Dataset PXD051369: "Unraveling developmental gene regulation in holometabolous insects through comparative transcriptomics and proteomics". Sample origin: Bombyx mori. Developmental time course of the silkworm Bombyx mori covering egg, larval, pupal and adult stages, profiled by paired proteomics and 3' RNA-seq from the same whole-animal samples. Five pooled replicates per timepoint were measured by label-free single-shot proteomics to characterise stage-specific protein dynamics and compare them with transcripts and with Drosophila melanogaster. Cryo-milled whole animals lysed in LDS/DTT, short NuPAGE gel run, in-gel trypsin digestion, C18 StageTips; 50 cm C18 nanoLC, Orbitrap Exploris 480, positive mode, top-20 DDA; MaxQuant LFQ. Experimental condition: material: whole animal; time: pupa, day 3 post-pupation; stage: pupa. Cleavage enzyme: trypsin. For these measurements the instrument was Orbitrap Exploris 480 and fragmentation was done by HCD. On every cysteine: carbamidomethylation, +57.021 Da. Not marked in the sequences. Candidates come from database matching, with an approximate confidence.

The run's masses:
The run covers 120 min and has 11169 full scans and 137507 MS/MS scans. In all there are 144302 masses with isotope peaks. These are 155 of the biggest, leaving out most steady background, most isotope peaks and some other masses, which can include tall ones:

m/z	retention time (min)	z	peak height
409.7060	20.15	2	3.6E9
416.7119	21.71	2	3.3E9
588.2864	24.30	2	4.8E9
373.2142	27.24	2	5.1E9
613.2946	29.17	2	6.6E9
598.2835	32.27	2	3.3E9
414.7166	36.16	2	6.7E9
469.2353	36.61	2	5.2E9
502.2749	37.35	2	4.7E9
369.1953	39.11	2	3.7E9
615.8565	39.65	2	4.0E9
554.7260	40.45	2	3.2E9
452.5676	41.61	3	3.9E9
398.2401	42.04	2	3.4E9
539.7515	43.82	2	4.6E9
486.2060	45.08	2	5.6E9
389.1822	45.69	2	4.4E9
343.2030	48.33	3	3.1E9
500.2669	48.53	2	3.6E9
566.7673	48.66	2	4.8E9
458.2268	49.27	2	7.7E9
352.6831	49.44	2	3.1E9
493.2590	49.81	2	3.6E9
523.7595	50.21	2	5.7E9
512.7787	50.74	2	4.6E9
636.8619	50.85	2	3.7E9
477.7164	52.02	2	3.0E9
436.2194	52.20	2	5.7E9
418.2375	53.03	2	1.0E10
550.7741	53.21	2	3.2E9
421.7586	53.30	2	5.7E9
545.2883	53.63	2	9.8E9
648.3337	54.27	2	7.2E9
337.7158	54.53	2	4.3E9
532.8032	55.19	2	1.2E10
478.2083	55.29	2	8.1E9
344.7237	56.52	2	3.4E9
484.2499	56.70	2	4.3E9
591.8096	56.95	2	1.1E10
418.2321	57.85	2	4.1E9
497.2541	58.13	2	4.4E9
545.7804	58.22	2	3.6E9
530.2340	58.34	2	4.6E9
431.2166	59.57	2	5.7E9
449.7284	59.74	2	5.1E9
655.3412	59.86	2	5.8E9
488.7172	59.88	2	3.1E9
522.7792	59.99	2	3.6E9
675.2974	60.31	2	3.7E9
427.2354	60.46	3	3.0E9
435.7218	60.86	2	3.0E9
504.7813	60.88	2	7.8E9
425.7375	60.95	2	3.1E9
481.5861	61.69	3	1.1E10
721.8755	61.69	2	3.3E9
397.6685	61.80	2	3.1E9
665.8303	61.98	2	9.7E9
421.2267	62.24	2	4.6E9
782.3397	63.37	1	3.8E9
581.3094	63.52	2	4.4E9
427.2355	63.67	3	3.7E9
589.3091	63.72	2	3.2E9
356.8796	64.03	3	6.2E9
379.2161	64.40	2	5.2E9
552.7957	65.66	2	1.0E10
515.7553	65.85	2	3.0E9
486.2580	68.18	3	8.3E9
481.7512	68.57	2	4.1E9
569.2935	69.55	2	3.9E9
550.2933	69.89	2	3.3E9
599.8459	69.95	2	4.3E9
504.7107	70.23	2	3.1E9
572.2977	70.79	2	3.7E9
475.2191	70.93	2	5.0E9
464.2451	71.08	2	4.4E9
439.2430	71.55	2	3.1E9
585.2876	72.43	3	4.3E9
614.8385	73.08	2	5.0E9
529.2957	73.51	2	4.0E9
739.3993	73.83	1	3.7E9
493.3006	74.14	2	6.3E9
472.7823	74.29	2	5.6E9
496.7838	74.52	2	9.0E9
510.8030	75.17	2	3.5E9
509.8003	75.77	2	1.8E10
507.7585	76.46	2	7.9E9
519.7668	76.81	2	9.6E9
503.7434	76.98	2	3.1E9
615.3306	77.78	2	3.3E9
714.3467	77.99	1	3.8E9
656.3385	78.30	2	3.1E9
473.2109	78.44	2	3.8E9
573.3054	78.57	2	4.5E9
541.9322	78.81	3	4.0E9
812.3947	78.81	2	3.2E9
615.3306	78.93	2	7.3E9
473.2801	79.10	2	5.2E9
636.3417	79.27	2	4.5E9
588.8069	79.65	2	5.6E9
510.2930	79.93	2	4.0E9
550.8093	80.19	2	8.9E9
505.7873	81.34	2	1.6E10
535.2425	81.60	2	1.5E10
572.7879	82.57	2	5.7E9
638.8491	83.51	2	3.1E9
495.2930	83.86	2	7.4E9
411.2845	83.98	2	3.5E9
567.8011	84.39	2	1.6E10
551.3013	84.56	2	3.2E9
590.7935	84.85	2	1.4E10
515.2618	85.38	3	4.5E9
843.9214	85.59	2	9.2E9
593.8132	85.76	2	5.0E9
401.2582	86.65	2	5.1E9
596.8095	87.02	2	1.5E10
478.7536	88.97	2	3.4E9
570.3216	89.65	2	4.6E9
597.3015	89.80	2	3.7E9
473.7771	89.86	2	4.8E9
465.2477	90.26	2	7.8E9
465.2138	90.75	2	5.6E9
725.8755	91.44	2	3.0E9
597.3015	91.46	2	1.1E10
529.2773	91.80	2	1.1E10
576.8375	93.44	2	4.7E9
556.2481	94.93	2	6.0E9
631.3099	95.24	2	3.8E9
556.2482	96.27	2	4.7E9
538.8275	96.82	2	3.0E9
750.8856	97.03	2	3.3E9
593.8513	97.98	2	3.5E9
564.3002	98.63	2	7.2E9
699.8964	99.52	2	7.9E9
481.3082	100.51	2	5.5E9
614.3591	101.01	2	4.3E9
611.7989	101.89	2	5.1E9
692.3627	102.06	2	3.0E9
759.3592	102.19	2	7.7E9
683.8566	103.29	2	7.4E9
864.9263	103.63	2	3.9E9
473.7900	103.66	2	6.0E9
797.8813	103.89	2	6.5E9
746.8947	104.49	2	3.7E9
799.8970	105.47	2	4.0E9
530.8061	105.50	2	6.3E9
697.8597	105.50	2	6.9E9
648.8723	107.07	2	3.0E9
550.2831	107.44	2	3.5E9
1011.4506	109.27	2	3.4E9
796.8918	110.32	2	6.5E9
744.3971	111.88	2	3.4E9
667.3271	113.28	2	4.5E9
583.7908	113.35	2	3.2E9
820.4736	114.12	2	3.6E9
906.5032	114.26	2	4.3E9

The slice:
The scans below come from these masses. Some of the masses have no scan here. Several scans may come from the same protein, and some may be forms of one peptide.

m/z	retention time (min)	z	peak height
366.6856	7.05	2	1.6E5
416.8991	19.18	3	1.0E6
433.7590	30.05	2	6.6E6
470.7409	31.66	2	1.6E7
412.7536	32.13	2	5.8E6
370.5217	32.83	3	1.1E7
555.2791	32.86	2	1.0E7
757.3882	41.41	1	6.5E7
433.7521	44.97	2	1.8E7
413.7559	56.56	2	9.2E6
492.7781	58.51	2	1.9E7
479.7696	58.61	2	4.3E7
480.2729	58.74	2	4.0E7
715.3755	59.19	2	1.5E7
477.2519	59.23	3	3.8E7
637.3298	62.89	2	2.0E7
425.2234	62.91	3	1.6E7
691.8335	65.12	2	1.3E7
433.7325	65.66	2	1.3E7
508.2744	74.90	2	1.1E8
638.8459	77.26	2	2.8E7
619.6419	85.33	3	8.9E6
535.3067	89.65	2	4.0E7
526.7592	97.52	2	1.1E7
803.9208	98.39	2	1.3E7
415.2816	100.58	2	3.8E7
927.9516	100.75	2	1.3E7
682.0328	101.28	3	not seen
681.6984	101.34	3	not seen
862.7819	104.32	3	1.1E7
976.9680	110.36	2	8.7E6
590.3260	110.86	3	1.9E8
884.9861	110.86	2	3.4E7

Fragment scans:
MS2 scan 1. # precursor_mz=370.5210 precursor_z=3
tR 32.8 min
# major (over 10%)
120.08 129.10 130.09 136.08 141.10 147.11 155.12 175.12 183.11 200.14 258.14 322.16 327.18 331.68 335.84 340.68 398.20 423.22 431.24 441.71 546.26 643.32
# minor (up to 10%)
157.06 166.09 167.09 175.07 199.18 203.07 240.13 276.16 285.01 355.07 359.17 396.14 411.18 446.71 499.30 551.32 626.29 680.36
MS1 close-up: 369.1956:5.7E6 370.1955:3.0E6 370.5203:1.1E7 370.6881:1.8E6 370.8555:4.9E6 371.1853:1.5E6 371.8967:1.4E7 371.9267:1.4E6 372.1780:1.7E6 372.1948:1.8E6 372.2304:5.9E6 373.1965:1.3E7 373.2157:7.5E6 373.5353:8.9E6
Explained peaks: 147.11: y1 +K; 276.16: y2 +E; 423.22: y3 +F; 551.32: y4 +K; 680.36: y5 +E; 340.68: y5++; 398.20: y6++ +D; 441.71: y7++ +S; 129.10: y1-H2O; 130.09: y1-NH3; 258.14: y2-H2O; 331.68: y5-H2O++; 200.14: a2; 120.08: immonium F
Peptide candidates:
- NISDEKFEK (confidence 0.99)
From: Tropomodulin (A0A8R2LWN8)

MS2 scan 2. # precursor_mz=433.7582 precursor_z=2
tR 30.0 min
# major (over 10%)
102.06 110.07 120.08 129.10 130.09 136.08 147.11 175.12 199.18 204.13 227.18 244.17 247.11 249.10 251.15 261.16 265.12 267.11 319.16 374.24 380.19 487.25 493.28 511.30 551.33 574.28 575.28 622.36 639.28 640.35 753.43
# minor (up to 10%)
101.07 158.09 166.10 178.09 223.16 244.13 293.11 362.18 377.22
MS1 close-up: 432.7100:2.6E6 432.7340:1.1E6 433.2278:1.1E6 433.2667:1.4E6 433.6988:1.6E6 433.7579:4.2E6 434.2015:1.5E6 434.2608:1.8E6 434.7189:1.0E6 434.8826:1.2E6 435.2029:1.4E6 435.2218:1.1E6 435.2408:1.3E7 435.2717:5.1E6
Explained peaks: 147.11: y1 +K; 261.16: y2 +N; 374.24: y3 +I; 511.30: y4 +H; 640.35: y5 +E; 753.43: y6 +I; 377.22: y6++; 227.18: b2 +LI; 493.28: b4 +EH; 129.10: y1-H2O; 130.09: y1-NH3; 244.13: y2-NH3; 199.18: a2; 362.18: int. IEH-H2O; 380.19: int. IEH; 102.06: immonium E; 110.07: immonium H
Peptide candidates:
- LIEHINK (confidence 0.95)
From: Tropomodulin (A0A8R2LWN8)

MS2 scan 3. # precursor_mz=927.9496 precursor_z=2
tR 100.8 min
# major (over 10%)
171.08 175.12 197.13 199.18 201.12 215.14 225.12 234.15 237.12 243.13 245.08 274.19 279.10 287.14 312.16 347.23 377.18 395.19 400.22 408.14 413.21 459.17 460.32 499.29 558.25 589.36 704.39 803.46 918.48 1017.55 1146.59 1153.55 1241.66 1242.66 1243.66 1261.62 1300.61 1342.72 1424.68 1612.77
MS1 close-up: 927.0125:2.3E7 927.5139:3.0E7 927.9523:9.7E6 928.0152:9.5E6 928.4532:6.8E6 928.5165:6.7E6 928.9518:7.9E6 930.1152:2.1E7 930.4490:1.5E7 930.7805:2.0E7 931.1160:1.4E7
Explained peaks: 234.15: y2 +SK; 347.23: y3 +L; 460.32: y4 +L; 589.36: y5 +E; 704.39: y6 +D; 803.46: y7 +V; 918.48: y8 +D; 1017.55: y9 +V; 1146.59: y10 +E; 1261.62: y11 +D; 1424.68: y12 +Y; 1612.77: y14 +ST; 243.13: b2 +EL; 225.12: b2-H2O; 312.16: b3-H2O; 413.21: b4-H2O; 215.14: a2; 201.12: int. LS; 245.08: int. DE; 279.10: int. YD; 408.14: int. YDE; 459.17: int. DEVD
Peptide candidates:
- ELSTYDEVDVDELLSK (confidence 0.99)
From: Tropomodulin (A0A8R2LWN8)

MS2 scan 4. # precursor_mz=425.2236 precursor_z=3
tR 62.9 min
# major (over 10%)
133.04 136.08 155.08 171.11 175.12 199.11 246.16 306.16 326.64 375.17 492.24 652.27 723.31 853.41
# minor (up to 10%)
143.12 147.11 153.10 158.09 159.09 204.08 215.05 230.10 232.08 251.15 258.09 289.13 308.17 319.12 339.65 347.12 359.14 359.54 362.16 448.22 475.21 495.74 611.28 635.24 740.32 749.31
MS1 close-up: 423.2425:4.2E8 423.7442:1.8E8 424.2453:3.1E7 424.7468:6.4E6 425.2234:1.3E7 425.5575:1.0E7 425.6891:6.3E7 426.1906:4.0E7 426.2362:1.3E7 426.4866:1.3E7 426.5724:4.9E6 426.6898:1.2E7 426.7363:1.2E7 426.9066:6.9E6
Explained peaks: 175.12: y1 +R; 246.16: y2 +A; 448.22: y4 +SD; 611.28: y5 +Y; 740.32: y6 +E; 853.41: y7 +L; 495.74: y8++ +H; 171.11: b2 +LG; 158.09: y1-NH3; 153.10: b2-H2O; 143.12: a2; 308.17: int. GLH; 136.08: immonium Y
Peptide candidates:
- LGLHLEYSDAR (confidence 0.99)
From: Tropomodulin (A0A8R2LWN8)

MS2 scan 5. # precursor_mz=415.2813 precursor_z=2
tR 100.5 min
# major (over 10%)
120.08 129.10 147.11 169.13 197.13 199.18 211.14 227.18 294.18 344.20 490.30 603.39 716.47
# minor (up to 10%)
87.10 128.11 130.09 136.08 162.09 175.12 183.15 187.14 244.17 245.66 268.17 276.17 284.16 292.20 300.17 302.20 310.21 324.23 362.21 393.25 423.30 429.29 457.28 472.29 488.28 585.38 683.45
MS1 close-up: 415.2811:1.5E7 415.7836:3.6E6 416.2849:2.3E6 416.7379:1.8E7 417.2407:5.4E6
Explained peaks: 147.11: y1 +K; 294.18: y2 +F; 393.25: y3 +V; 490.30: y4 +P; 245.66: y4++; 603.39: y5 +L; 302.20: y5++; 716.47: y6 +L; 227.18: b2 +LL; 683.45: b6; 129.10: y1-H2O; 130.09: y1-NH3; 276.17: y2-H2O; 472.29: y4-H2O; 199.18: a2; 169.13: int. PV-CO; 183.15: int. LP-CO; 197.13: int. PV; 211.14: int. LP; 310.21: int. LPV; 324.23: int. LLP; 344.20: int. PVF; 423.30: int. LLPV; 457.28: int. LPVF; 120.08: immonium F
Peptide candidates:
- LLLPVFK (confidence 0.98)
From: DBC1/CARP1 catalytically inactive NUDIX hydrolase domain-containing protein (101743389, A0A8R1WFE8)

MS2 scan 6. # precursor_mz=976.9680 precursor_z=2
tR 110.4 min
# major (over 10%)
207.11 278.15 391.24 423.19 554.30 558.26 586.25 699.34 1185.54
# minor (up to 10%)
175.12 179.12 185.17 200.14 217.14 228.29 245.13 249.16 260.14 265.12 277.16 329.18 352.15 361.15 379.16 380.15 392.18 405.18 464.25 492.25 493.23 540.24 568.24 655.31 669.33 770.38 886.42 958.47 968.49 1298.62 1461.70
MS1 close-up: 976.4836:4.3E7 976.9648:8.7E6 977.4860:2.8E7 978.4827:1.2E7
Explained peaks: 175.12: y1 +R; 886.42: y7; 1185.54: y10 +PSD; 1298.62: y11 +I; 265.12: b2 +YT; 379.16: b3 +N; 492.25: b4 +L; 655.31: b5 +Y; 361.15: b3-H2O; 464.25: a4
Peptide candidates:
- YTNLYIPSDFFSACVR (confidence 0.90)
From: DBC1/CARP1 catalytically inactive NUDIX hydrolase domain-containing protein (101743389, A0A8R1WFE8)

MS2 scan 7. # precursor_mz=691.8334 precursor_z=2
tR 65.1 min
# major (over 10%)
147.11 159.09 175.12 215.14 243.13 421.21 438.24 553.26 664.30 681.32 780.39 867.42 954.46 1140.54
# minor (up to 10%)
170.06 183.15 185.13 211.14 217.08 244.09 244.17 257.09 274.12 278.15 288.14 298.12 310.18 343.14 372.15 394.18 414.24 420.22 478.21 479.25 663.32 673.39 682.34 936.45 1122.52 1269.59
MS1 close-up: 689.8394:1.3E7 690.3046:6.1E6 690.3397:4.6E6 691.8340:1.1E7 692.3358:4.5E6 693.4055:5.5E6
Explained peaks: 147.11: y1 +K; 310.18: y2 +Y; 438.24: y3 +Q; 553.26: y4 +D; 681.32: y5 +Q; 780.39: y6 +V; 867.42: y7 +S; 954.46: y8 +S; 1140.54: y9 +W; 243.13: b2 +IE; 420.22: y3-H2O; 421.21: y3-NH3; 664.30: y5-NH3; 936.45: y8-H2O; 1122.52: y9-H2O; 215.14: a2; 244.09: int. QD; 274.12: int. WS; 372.15: int. QDQ; 159.09: immonium W
Peptide candidates:
- IEWSSVQDQYK (confidence 0.99)
From: DBC1/CARP1 catalytically inactive NUDIX hydrolase domain-containing protein (101743389, A0A8R1WFE8)

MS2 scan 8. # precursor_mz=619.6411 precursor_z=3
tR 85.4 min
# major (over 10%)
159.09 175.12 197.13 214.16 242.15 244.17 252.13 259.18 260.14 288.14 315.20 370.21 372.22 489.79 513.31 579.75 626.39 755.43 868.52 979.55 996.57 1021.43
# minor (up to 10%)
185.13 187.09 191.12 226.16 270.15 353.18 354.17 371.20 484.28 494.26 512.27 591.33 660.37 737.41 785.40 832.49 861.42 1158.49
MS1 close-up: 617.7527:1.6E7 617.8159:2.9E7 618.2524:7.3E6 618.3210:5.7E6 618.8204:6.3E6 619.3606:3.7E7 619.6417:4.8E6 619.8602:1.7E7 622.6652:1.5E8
Explained peaks: 175.12: y1 +R; 861.42: y8; 1021.43: y9 +C; 1158.49: y10 +H; 579.75: y10++; 288.14: b2 +TW; 260.14: a2; 159.09: immonium W
Peptide candidates:
- TWALLLHCAEQTEGAR as its M+1 isotope (confidence 0.70)
From: VDE lipocalin domain-containing protein (A0A8R2LUN9), if the peptide is right

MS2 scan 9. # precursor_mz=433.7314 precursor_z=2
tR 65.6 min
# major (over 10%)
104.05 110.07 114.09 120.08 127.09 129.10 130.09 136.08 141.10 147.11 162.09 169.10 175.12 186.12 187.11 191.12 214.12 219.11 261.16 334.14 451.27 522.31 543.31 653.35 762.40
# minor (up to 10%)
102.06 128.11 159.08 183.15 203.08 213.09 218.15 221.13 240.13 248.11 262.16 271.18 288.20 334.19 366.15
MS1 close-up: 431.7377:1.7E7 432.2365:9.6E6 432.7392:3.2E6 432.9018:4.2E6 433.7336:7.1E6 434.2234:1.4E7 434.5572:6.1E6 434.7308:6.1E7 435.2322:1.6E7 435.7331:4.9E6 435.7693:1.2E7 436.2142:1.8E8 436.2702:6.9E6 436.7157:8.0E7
Explained peaks: 175.12: y1 +R; 288.20: y2 +L; 451.27: y3 +Y; 522.31: y4 +A; 653.35: y5 +M; 214.12: b2 +NV; 271.18: y2-NH3; 186.12: a2; 366.15: int. MAY; 104.05: immonium M; 136.08: immonium Y
Peptide candidates:
- NVMAYLR (confidence 0.99)
From: VDE lipocalin domain-containing protein (A0A8R2LUN9)

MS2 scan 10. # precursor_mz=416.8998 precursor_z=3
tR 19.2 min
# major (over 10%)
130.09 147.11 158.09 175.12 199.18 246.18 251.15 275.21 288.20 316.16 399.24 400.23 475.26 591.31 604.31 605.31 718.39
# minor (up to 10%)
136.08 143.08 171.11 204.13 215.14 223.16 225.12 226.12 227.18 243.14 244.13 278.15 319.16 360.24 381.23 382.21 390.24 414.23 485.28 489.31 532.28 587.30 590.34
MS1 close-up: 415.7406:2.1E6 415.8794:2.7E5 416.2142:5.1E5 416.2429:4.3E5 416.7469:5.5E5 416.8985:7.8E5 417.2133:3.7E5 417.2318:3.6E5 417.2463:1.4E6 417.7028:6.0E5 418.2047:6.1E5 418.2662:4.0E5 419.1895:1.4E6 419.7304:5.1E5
Explained peaks: 147.11: y1 +K; 275.21: y2 +K; 390.24: y3 +D; 489.31: y4 +V; 590.34: y5 +T; 414.23: b4; 485.28: b5 +A; 243.14: b5++; 130.09: y1-NH3
Peptide candidates:
- KLDGASSTVDKK (confidence 0.98)
From: DBC1/CARP1 catalytically inactive NUDIX hydrolase domain-containing protein (101743389, A0A8R1WFE8)

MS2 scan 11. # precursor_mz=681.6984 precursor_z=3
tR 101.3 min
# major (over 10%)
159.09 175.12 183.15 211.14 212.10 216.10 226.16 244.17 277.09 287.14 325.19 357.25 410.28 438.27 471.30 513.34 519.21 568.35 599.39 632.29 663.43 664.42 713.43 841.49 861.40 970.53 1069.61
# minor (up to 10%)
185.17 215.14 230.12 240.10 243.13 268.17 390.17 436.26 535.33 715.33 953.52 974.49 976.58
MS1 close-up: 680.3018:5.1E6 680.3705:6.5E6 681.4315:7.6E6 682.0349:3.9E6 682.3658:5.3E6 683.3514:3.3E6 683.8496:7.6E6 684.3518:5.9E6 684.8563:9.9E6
Explained peaks: 175.12: y1 +R; 599.39: y5; 713.43: y6 +N; 841.49: y7 +Q; 970.53: y8 +E; 1069.61: y9 +V; 243.13: b2 +IE; 390.17: b3 +M(ox); 519.21: b4 +E; 632.29: b5 +I; 861.40: b7 +TQ; 974.49: b8 +L; 953.52: y8-NH3; 715.33: b6-H2O; 215.14: a2
Peptide candidates:
- IEM(ox)EITQLVEQNPTLLR (confidence 0.99)
From: Tropomodulin (A0A8R2LWN8)

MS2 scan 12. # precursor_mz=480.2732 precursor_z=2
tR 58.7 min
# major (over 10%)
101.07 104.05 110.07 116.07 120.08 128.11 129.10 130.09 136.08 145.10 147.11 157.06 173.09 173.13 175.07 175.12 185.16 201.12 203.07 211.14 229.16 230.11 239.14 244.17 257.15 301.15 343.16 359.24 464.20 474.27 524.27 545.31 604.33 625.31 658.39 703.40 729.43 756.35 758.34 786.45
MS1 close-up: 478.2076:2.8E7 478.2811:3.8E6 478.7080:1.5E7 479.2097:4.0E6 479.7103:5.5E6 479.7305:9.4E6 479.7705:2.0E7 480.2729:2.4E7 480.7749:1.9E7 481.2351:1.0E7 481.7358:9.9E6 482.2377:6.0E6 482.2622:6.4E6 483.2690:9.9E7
Explained peaks: 175.12: y1 +R; 359.24: y3 +AL; 474.27: y4 +D; 545.31: y5 +A; 658.39: y6 +L; 729.43: y7 +A; 786.45: y8 +G; 173.09: b2 +TA; 230.11: b3 +G; 301.15: b4 +A; 145.10: a2
Peptide candidates:
- TAGALADALR as its M+1 isotope (confidence 0.99)
From: Tropomodulin (A0A8R2LWN8)

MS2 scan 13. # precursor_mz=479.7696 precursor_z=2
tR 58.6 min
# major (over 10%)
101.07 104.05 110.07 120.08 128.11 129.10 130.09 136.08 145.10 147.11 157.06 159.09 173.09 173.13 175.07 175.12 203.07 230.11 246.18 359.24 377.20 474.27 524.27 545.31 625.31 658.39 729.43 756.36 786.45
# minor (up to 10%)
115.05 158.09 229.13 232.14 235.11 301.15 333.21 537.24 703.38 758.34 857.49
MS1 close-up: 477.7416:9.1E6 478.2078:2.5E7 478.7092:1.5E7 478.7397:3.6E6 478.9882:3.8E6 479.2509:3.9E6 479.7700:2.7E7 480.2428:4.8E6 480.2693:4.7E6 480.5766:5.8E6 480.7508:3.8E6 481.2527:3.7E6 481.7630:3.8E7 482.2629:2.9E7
Explained peaks: 175.12: y1 +R; 359.24: y3 +AL; 474.27: y4 +D; 545.31: y5 +A; 658.39: y6 +L; 729.43: y7 +A; 786.45: y8 +G; 857.49: y9 +A; 173.09: b2 +TA; 230.11: b3 +G; 301.15: b4 +A; 158.09: y1-NH3; 145.10: a2
Peptide candidates:
- TAGALADALR (confidence 0.99)
From: Tropomodulin (A0A8R2LWN8)

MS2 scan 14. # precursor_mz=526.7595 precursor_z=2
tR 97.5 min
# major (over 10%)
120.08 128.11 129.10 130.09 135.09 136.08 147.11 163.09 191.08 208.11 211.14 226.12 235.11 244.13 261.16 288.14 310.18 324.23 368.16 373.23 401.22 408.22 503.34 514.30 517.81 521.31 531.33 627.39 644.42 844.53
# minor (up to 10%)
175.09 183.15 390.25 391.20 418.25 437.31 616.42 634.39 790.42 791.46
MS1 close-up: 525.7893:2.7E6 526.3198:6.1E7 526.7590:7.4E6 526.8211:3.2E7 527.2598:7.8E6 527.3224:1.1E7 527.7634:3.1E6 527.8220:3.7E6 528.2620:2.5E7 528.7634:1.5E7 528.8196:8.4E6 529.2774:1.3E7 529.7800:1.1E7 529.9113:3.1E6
Explained peaks: 147.11: y1 +K; 310.18: y2 +Y; 790.42: y6; 129.10: y1-H2O; 130.09: y1-NH3; 235.11: a2; 368.16: int. GFY; 120.08: immonium F; 136.08: immonium Y
Peptide candidates:
- DFGFYIYK (confidence 0.90)
From: DBC1/CARP1 catalytically inactive NUDIX hydrolase domain-containing protein (101743389, A0A8R1WFE8)

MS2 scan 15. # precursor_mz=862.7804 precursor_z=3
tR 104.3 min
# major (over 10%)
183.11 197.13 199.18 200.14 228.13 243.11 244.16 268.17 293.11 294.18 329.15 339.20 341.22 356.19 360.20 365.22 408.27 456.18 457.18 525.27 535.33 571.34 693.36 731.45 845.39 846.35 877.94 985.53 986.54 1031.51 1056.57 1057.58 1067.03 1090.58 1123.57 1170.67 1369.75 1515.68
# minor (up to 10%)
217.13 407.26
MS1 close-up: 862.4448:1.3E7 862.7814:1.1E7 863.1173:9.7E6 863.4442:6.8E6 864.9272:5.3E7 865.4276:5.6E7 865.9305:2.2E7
Explained peaks: none
Peptide candidates: none found

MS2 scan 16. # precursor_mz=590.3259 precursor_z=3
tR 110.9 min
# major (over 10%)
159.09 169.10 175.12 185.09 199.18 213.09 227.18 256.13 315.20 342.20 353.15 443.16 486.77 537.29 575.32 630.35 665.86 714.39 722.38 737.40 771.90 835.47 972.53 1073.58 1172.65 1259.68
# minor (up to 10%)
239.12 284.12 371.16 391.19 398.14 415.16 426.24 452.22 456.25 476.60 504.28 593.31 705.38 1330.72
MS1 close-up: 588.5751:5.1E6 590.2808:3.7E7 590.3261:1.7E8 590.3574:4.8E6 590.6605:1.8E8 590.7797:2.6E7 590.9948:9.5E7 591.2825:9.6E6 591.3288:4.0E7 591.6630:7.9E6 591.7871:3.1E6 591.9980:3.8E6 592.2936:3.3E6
Explained peaks: 175.12: y1 +R; 391.19: y3 +TD; 504.28: y4 +L; 575.32: y5 +A; 722.38: y6 +F; 835.47: y7 +L; 972.53: y8 +H; 486.77: y8++; 1073.58: y9 +T; 537.29: y9++; 1172.65: y10 +V; 1259.68: y11 +S; 630.35: y11++; 1330.72: y12 +A; 665.86: y12++; 714.39: y13++ +P; 476.60: y13+++; 771.90: y14++ +D; 227.18: b2 +LL; 342.20: b3 +D; 705.38: y13-H2O++; 199.18: a2; 169.10: int. PA; 185.09: int. DP-CO; 213.09: int. DP; 239.12: int. TH; 256.13: int. PAS; 284.12: int. DPA; 371.16: int. DPAS; 456.25: int. PASVT; 593.31: int. PASVTH
Peptide candidates:
- LLDPASVTHLFALTDR (confidence 0.75)

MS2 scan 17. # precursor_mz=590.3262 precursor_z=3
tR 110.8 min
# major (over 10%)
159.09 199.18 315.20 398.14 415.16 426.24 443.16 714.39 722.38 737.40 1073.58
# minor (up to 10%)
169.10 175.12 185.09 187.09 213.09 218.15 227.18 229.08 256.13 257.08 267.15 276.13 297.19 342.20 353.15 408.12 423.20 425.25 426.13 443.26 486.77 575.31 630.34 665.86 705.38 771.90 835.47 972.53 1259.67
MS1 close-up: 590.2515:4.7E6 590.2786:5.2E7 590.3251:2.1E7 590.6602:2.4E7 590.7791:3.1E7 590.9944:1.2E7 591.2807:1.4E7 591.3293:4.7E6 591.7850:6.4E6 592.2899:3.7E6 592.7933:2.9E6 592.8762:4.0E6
Explained peaks: 175.12: y1 +R; 575.31: y5; 722.38: y6 +F; 835.47: y7 +L; 972.53: y8 +H; 486.77: y8++; 1073.58: y9 +T; 1259.67: y11 +SV; 630.34: y11++; 665.86: y12++ +A; 714.39: y13++ +P; 771.90: y14++ +D; 227.18: b2 +LL; 342.20: b3 +D; 705.38: y13-H2O++; 199.18: a2; 256.13: int. PAS
Peptide candidates:
- LLDPASVTHLFALTDR (confidence 0.75)

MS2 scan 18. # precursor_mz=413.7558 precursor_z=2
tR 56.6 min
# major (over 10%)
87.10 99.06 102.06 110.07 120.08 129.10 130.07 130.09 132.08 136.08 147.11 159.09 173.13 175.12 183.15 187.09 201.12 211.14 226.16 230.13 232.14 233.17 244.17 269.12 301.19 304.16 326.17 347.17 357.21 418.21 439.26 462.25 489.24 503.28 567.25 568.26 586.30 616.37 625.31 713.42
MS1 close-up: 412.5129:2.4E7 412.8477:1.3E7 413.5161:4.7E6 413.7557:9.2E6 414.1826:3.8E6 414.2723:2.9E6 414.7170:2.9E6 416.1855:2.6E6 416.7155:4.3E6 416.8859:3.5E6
Explained peaks: 147.11: y1 +K; 503.28: y4 +DIQ; 616.37: y5 +L; 713.42: y6 +P; 357.21: y6++; 211.14: b2 +IP; 439.26: b4 +LD; 129.10: y1-H2O; 130.09: y1-NH3; 183.15: a2; 326.17: int. PLD
Peptide candidates:
- IPLDIQK (confidence 0.98)
From: DBC1/CARP1 catalytically inactive NUDIX hydrolase domain-containing protein (101743389, A0A8R1WFE8)

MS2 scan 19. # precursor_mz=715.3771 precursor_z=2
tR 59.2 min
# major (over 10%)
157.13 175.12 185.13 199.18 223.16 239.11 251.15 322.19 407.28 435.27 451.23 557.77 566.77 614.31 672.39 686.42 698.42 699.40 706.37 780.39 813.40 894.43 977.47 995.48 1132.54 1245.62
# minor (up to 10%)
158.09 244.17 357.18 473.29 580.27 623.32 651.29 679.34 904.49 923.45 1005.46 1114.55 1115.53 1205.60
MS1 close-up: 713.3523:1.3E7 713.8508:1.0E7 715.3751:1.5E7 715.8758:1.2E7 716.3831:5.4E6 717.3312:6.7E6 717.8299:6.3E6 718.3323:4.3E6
Explained peaks: 175.12: y1 +R; 322.19: y2 +F; 451.23: y3 +E; 580.27: y4 +E; 679.34: y5 +V; 780.39: y6 +T; 894.43: y7 +N; 995.48: y8 +T; 1132.54: y9 +H; 566.77: y9++; 1245.62: y10 +L; 623.32: y10++; 185.13: b2 +AL; 435.27: b4 +LH; 158.09: y1-NH3; 977.47: y8-H2O; 557.77: y9-H2O++; 614.31: y10-H2O++; 157.13: a2; 407.28: a4; 706.37: precursor-H2O++; 223.16: int. LH-CO; 239.11: int. HT; 251.15: int. LH
Peptide candidates:
- ALLHTNTVEEFR (confidence 0.99)
From: Tropomodulin (A0A8R2LWN8)

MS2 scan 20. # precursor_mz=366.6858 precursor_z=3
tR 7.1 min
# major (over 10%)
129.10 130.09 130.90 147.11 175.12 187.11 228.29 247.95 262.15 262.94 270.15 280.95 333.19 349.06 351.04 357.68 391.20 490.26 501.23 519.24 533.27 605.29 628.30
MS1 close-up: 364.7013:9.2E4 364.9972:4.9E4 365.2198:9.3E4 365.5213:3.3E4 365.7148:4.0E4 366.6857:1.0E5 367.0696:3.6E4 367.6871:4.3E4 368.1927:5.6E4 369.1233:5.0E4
Explained peaks: none
Peptide candidates: unknown

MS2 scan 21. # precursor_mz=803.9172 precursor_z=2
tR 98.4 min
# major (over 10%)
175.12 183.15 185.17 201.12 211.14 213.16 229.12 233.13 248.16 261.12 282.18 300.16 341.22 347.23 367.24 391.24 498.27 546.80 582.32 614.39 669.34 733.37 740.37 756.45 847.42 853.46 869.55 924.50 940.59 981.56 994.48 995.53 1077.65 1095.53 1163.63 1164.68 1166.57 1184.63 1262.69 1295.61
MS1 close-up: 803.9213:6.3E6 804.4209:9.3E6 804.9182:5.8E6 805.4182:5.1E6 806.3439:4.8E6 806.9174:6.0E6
Explained peaks: 391.24: y3 +PFK; 733.37: y6 +PNM; 847.42: y7 +N; 994.48: y8 +F; 1095.53: y9 +T; 1166.57: y10 +A; 1295.61: y11 +E; 213.16: b2 +VL; 185.17: a2; 300.16: int. VEA
Peptide candidates:
- VLVEATFNPNMPFK (confidence 0.99)
From: DBC1/CARP1 catalytically inactive NUDIX hydrolase domain-containing protein (101743389, A0A8R1WFE8)

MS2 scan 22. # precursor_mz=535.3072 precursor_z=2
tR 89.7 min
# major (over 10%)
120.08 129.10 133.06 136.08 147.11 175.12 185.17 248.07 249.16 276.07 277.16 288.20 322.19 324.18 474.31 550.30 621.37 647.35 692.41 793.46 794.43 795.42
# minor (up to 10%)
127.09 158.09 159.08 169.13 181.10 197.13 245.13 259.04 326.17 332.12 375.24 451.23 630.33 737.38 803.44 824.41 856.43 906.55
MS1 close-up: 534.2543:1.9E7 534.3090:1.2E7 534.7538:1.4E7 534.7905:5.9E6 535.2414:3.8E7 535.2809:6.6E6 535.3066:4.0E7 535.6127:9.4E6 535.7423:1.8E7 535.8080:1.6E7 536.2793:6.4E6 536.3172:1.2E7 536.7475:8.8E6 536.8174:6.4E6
Explained peaks: 175.12: y1 +R; 375.24: y3 +LS; 474.31: y4 +V; 621.37: y5 +F; 692.41: y6 +A; 793.46: y7 +T; 906.55: y8 +L; 277.16: b2 +YL; 158.09: y1-NH3; 245.13: y2-NH3; 249.16: a2; 120.08: immonium F; 136.08: immonium Y
Peptide candidates:
- YLTAFVLSR (confidence 0.99)
From: VDE lipocalin domain-containing protein (A0A8R2LUN9)

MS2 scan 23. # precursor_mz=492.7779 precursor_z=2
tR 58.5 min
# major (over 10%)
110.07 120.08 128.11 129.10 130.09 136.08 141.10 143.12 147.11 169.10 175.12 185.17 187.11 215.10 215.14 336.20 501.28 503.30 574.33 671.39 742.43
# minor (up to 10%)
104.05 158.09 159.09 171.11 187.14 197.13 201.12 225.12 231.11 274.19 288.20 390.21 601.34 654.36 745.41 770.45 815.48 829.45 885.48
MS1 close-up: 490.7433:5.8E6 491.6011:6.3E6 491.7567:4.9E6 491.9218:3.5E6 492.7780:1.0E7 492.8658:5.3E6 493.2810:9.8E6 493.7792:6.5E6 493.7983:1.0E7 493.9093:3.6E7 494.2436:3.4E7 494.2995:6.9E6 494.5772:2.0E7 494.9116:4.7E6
Explained peaks: 175.12: y1 +R; 390.21: y3 +SQ; 503.30: y4 +L; 574.33: y5 +A; 671.39: y6 +P; 336.20: y6++; 770.45: y7 +V; 885.48: y8 +D; 215.10: b2 +VD; 158.09: y1-NH3; 654.36: y6-NH3; 187.11: a2; 141.10: int. PA-CO; 169.10: int. PA; 197.13: int. VP; 201.12: int. LS
Peptide candidates:
- VDVPALSQR (confidence 0.99)
From: DBC1/CARP1 catalytically inactive NUDIX hydrolase domain-containing protein (101743389, A0A8R1WFE8)

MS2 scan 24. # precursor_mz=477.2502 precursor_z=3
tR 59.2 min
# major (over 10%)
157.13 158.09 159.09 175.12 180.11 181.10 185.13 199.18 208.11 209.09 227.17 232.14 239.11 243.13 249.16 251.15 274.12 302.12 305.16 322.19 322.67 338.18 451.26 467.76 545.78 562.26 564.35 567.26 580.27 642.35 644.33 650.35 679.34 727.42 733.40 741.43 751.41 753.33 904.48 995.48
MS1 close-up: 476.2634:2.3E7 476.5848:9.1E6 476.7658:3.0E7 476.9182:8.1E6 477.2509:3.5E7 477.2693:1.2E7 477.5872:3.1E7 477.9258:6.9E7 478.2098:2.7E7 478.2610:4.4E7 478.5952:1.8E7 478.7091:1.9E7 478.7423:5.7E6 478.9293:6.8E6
Same neutral mass as scan 19, in a different charge state and at about the same time. Shared peaks include scan 19's b2, y1, y2, y4, y5 and y8.
Explained peaks: 175.12: y1 +R; 322.19: y2 +F; 580.27: y4 +EE; 679.34: y5 +V; 995.48: y8 +TNT; 185.13: b2 +AL; 650.35: b6; 751.41: b7 +T; 158.09: y1-NH3; 305.16: y2-NH3; 562.26: y4-H2O; 733.40: b7-H2O; 545.78: b10-H2O++; 157.13: a2
Peptide candidates:
- ALLHTNTVEEFR (confidence 0.90)
From: Tropomodulin (A0A8R2LWN8)

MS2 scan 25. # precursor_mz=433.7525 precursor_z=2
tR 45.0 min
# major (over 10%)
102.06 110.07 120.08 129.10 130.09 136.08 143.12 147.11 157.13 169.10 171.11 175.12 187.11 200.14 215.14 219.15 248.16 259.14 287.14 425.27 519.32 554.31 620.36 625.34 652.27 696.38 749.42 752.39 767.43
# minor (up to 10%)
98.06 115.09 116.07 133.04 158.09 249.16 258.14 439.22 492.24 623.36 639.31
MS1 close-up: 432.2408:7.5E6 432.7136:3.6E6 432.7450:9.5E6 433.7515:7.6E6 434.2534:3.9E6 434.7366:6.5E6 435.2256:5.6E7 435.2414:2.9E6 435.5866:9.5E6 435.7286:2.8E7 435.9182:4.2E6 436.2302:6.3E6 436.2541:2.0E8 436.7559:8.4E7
Explained peaks: 147.11: y1 +K; 248.16: y2 +T; 519.32: y5 +GTI; 620.36: y6 +T; 767.43: y7 +F; 129.10: y1-H2O; 130.09: y1-NH3; 749.42: y7-H2O; 219.15: a2; 120.08: immonium F
Peptide candidates:
- VFTGTITK (confidence 0.99)
From: DBC1/CARP1 catalytically inactive NUDIX hydrolase domain-containing protein (101743389, A0A8R1WFE8)

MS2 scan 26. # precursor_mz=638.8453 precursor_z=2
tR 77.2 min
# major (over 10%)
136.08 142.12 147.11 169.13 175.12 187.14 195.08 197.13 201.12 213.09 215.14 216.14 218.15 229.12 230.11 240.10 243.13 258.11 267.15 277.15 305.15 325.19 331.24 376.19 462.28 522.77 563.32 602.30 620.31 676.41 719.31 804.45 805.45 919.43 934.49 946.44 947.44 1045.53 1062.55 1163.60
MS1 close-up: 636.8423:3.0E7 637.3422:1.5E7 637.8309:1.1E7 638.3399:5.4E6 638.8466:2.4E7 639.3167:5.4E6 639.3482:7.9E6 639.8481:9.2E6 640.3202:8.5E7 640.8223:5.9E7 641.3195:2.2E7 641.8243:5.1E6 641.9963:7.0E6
Explained peaks: 147.11: y1 +K; 218.15: y2 +A; 331.24: y3 +L; 462.28: y4 +M; 563.32: y5 +T; 676.41: y6 +L; 805.45: y7 +E; 934.49: y8 +E; 1062.55: y9 +Q; 1163.60: y10 +T; 215.14: b2 +LT; 201.12: y2-NH3; 1045.53: y9-NH3; 522.77: y9-H2O++; 197.13: b2-H2O; 325.19: b3-H2O; 187.14: a2; 230.11: int. TQ; 240.10: int. QE-H2O; 243.13: int. EL; 258.11: int. QE
Peptide candidates:
- LTQEELTMLAK (confidence 0.99)
From: Tropomodulin (A0A8R2LWN8)

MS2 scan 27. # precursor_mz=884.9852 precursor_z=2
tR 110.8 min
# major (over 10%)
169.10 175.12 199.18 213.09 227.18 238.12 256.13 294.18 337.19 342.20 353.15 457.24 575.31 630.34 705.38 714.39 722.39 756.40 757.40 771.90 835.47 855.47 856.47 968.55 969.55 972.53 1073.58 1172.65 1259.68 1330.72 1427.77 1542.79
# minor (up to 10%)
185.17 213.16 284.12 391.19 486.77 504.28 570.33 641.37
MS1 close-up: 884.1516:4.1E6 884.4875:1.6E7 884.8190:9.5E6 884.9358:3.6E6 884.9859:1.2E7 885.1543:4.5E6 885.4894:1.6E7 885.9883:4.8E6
Explained peaks: 175.12: y1 +R; 391.19: y3 +TD; 504.28: y4 +L; 575.31: y5 +A; 722.39: y6 +F; 835.47: y7 +L; 972.53: y8 +H; 486.77: y8++; 1073.58: y9 +T; 1172.65: y10 +V; 1259.68: y11 +S; 630.34: y11++; 1330.72: y12 +A; 1427.77: y13 +P; 714.39: y13++; 1542.79: y14 +D; 771.90: y14++; 227.18: b2 +LL; 342.20: b3 +D; 705.38: y13-H2O++; 199.18: a2; 169.10: int. PA; 213.09: int. DP; 238.12: int. PAS-H2O; 256.13: int. PAS; 284.12: int. DPA
Peptide candidates:
- LLDPASVTHLFALTDR (confidence 0.75)

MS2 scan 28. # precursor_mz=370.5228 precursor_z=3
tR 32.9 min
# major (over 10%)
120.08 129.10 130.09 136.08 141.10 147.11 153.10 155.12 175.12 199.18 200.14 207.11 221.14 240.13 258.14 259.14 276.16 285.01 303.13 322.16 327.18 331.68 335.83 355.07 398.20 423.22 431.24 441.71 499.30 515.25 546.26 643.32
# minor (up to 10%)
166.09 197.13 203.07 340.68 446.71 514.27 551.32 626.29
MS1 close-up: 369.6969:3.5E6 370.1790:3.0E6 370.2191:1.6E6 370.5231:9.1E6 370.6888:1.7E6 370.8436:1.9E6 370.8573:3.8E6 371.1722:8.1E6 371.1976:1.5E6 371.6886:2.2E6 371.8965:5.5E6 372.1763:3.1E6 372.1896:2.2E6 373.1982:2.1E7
The same precursor as scan 1 and at about the same time. The peaks in common include scan 1's y1, y2, y3, y4, y5++, y6++ and y7++.
Explained peaks: 147.11: y1 +K; 276.16: y2 +E; 423.22: y3 +F; 551.32: y4 +K; 340.68: y5++ +E; 398.20: y6++ +D; 441.71: y7++ +S; 129.10: y1-H2O; 130.09: y1-NH3; 258.14: y2-H2O; 331.68: y5-H2O++; 200.14: a2; 120.08: immonium F
Peptide candidates:
- NISDEKFEK (confidence 0.99)
From: Tropomodulin (A0A8R2LWN8)

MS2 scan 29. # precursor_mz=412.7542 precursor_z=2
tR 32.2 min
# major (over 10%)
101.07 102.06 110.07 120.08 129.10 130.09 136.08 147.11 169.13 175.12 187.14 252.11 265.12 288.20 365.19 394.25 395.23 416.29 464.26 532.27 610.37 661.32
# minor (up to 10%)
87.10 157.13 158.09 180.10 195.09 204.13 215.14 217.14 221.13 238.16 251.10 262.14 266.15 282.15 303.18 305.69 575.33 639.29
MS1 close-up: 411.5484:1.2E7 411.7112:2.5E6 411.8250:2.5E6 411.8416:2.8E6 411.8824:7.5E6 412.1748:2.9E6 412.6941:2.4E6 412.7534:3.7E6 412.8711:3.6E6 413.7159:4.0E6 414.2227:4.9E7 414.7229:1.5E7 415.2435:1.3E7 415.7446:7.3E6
Explained peaks: 147.11: y1 +K; 416.29: y4 +GLV; 610.37: y6 +GH; 305.69: y6++; 215.14: b2 +TI; 129.10: y1-H2O; 130.09: y1-NH3; 187.14: a2; 252.11: int. GHG; 365.19: int. IGHG; 110.07: immonium H
Peptide candidates:
- TIGHGLVK (confidence 0.90)
From: Protein CutA homolog (A0A8R2LY72)

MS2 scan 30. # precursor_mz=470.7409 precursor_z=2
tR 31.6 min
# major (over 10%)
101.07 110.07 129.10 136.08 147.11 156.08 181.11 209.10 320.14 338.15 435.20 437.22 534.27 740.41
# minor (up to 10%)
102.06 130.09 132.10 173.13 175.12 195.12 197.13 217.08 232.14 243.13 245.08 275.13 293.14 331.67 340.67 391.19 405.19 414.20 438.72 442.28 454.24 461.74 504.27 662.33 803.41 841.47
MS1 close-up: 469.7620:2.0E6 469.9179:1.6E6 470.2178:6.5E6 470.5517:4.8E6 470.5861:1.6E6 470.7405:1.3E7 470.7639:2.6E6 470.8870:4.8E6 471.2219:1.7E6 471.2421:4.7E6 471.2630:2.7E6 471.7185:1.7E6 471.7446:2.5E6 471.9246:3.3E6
Explained peaks: 132.10: y1 +I; 504.27: y4 +KED; 803.41: y7 +AEV; 209.10: b2 +HA; 338.15: b3 +E; 437.22: b4 +V; 405.19: b7++ +KED; 320.14: b3-H2O; 181.11: a2; 461.74: precursor-H2O++; 217.08: int. ED-CO; 245.08: int. ED; 102.06: immonium E; 110.07: immonium H
Peptide candidates:
- HAEVKEDI (confidence 0.85)
- HAEVKDEI (confidence 0.10)
These differ by one swap of neighbours.
From: DBC1/CARP1 catalytically inactive NUDIX hydrolase domain-containing protein (101743389, A0A8R1WFE8)

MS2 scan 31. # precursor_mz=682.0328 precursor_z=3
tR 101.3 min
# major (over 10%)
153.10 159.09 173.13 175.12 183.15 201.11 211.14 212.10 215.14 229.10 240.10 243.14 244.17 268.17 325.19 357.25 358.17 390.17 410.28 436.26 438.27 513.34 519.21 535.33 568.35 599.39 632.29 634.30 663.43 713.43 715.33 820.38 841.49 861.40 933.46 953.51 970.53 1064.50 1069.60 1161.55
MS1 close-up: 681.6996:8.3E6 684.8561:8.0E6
Explained peaks: 175.12: y1 +R; 599.39: y5; 713.43: y6 +N; 841.49: y7 +Q; 970.53: y8 +E; 1069.60: y9 +V; 243.14: b2 +IE; 390.17: b3 +M(ox); 519.21: b4 +E; 632.29: b5 +I; 861.40: b7 +TQ; 953.51: y8-NH3; 715.33: b6-H2O; 215.14: a2
Peptide candidates:
- IEM(ox)EITQLVEQNPTLLR as its M+1 isotope (confidence 0.99)
From: Tropomodulin (A0A8R2LWN8)

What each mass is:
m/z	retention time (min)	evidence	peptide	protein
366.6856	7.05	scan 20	unassigned	-
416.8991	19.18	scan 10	KLDGASSTVDKK	DBC1/CARP1 catalytically inactive NUDIX hydrolase domain-containing protein (A0A8R1WFE8)
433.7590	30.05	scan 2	LIEHINK	Tropomodulin (A0A8R2LWN8)
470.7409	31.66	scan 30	HAEVKEDI	DBC1/CARP1 catalytically inactive NUDIX hydrolase domain-containing protein (A0A8R1WFE8)
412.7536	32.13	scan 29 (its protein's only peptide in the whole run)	TIGHGLVK	Protein CutA homolog (A0A8R2LY72) (rests on one peptide)
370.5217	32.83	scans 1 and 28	NISDEKFEK	Tropomodulin (A0A8R2LWN8)
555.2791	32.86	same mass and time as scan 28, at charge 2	NISDEKFEK	Tropomodulin (A0A8R2LWN8)
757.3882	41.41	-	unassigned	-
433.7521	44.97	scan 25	VFTGTITK	DBC1/CARP1 catalytically inactive NUDIX hydrolase domain-containing protein (A0A8R1WFE8)
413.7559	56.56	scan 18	IPLDIQK	DBC1/CARP1 catalytically inactive NUDIX hydrolase domain-containing protein (A0A8R1WFE8)
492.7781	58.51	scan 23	VDVPALSQR	DBC1/CARP1 catalytically inactive NUDIX hydrolase domain-containing protein (A0A8R1WFE8)
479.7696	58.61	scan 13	TAGALADALR	Tropomodulin (A0A8R2LWN8)
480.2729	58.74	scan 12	TAGALADALR as its M+1 isotope	Tropomodulin (A0A8R2LWN8)
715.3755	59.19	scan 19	ALLHTNTVEEFR	Tropomodulin (A0A8R2LWN8)
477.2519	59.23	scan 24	ALLHTNTVEEFR	Tropomodulin (A0A8R2LWN8)
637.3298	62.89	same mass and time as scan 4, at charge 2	LGLHLEYSDAR	Tropomodulin (A0A8R2LWN8)
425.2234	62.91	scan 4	LGLHLEYSDAR	Tropomodulin (A0A8R2LWN8)
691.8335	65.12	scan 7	IEWSSVQDQYK	DBC1/CARP1 catalytically inactive NUDIX hydrolase domain-containing protein (A0A8R1WFE8)
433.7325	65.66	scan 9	NVMAYLR	VDE lipocalin domain-containing protein (A0A8R2LUN9)
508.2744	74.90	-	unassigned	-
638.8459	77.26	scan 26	LTQEELTMLAK	Tropomodulin (A0A8R2LWN8)
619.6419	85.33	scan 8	TWALLLHCAEQTEGAR as its M+1 isotope (uncertain)	VDE lipocalin domain-containing protein (A0A8R2LUN9), if the peptide is right
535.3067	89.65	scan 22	YLTAFVLSR	VDE lipocalin domain-containing protein (A0A8R2LUN9)
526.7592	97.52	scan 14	DFGFYIYK	DBC1/CARP1 catalytically inactive NUDIX hydrolase domain-containing protein (A0A8R1WFE8)
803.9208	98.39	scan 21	VLVEATFNPNMPFK	DBC1/CARP1 catalytically inactive NUDIX hydrolase domain-containing protein (A0A8R1WFE8)
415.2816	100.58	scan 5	LLLPVFK	DBC1/CARP1 catalytically inactive NUDIX hydrolase domain-containing protein (A0A8R1WFE8)
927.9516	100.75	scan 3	ELSTYDEVDVDELLSK	Tropomodulin (A0A8R2LWN8)
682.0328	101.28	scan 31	IEM(ox)EITQLVEQNPTLLR as its M+1 isotope	Tropomodulin (A0A8R2LWN8)
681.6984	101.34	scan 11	IEM(ox)EITQLVEQNPTLLR	Tropomodulin (A0A8R2LWN8)
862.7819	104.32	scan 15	unassigned	-
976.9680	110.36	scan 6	YTNLYIPSDFFSACVR	DBC1/CARP1 catalytically inactive NUDIX hydrolase domain-containing protein (A0A8R1WFE8)
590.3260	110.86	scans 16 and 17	LLDPASVTHLFALTDR (uncertain)	-
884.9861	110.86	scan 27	LLDPASVTHLFALTDR (uncertain)	-

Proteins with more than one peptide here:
- Scans 1, 2, 3, 4, 11, 12, 13, 19, 24, 26, 28 and 31: 8 peptides of Tropomodulin (A0A8R2LWN8). These scans cover residues 59-85, 117-123, 262-270, 295-304, 330-341 and 354-381 of its 526 residues.
- Scans 5, 6, 7, 10, 14, 18, 21, 23, 25 and 30: 10 peptides of DBC1/CARP1 catalytically inactive NUDIX hydrolase domain-containing protein (101743389, A0A8R1WFE8). These scans cover residues 111-118, 149-162, 261-292, 477-487, 496-507, 740-747, 939-945 and 1127-1134 of its 1146 residues.
- Scans 9 and 22: 2 peptides of VDE lipocalin domain-containing protein (A0A8R2LUN9). These scans cover residues 176-184 and 191-197 of its 251 residues. Scan 8 may belong here too.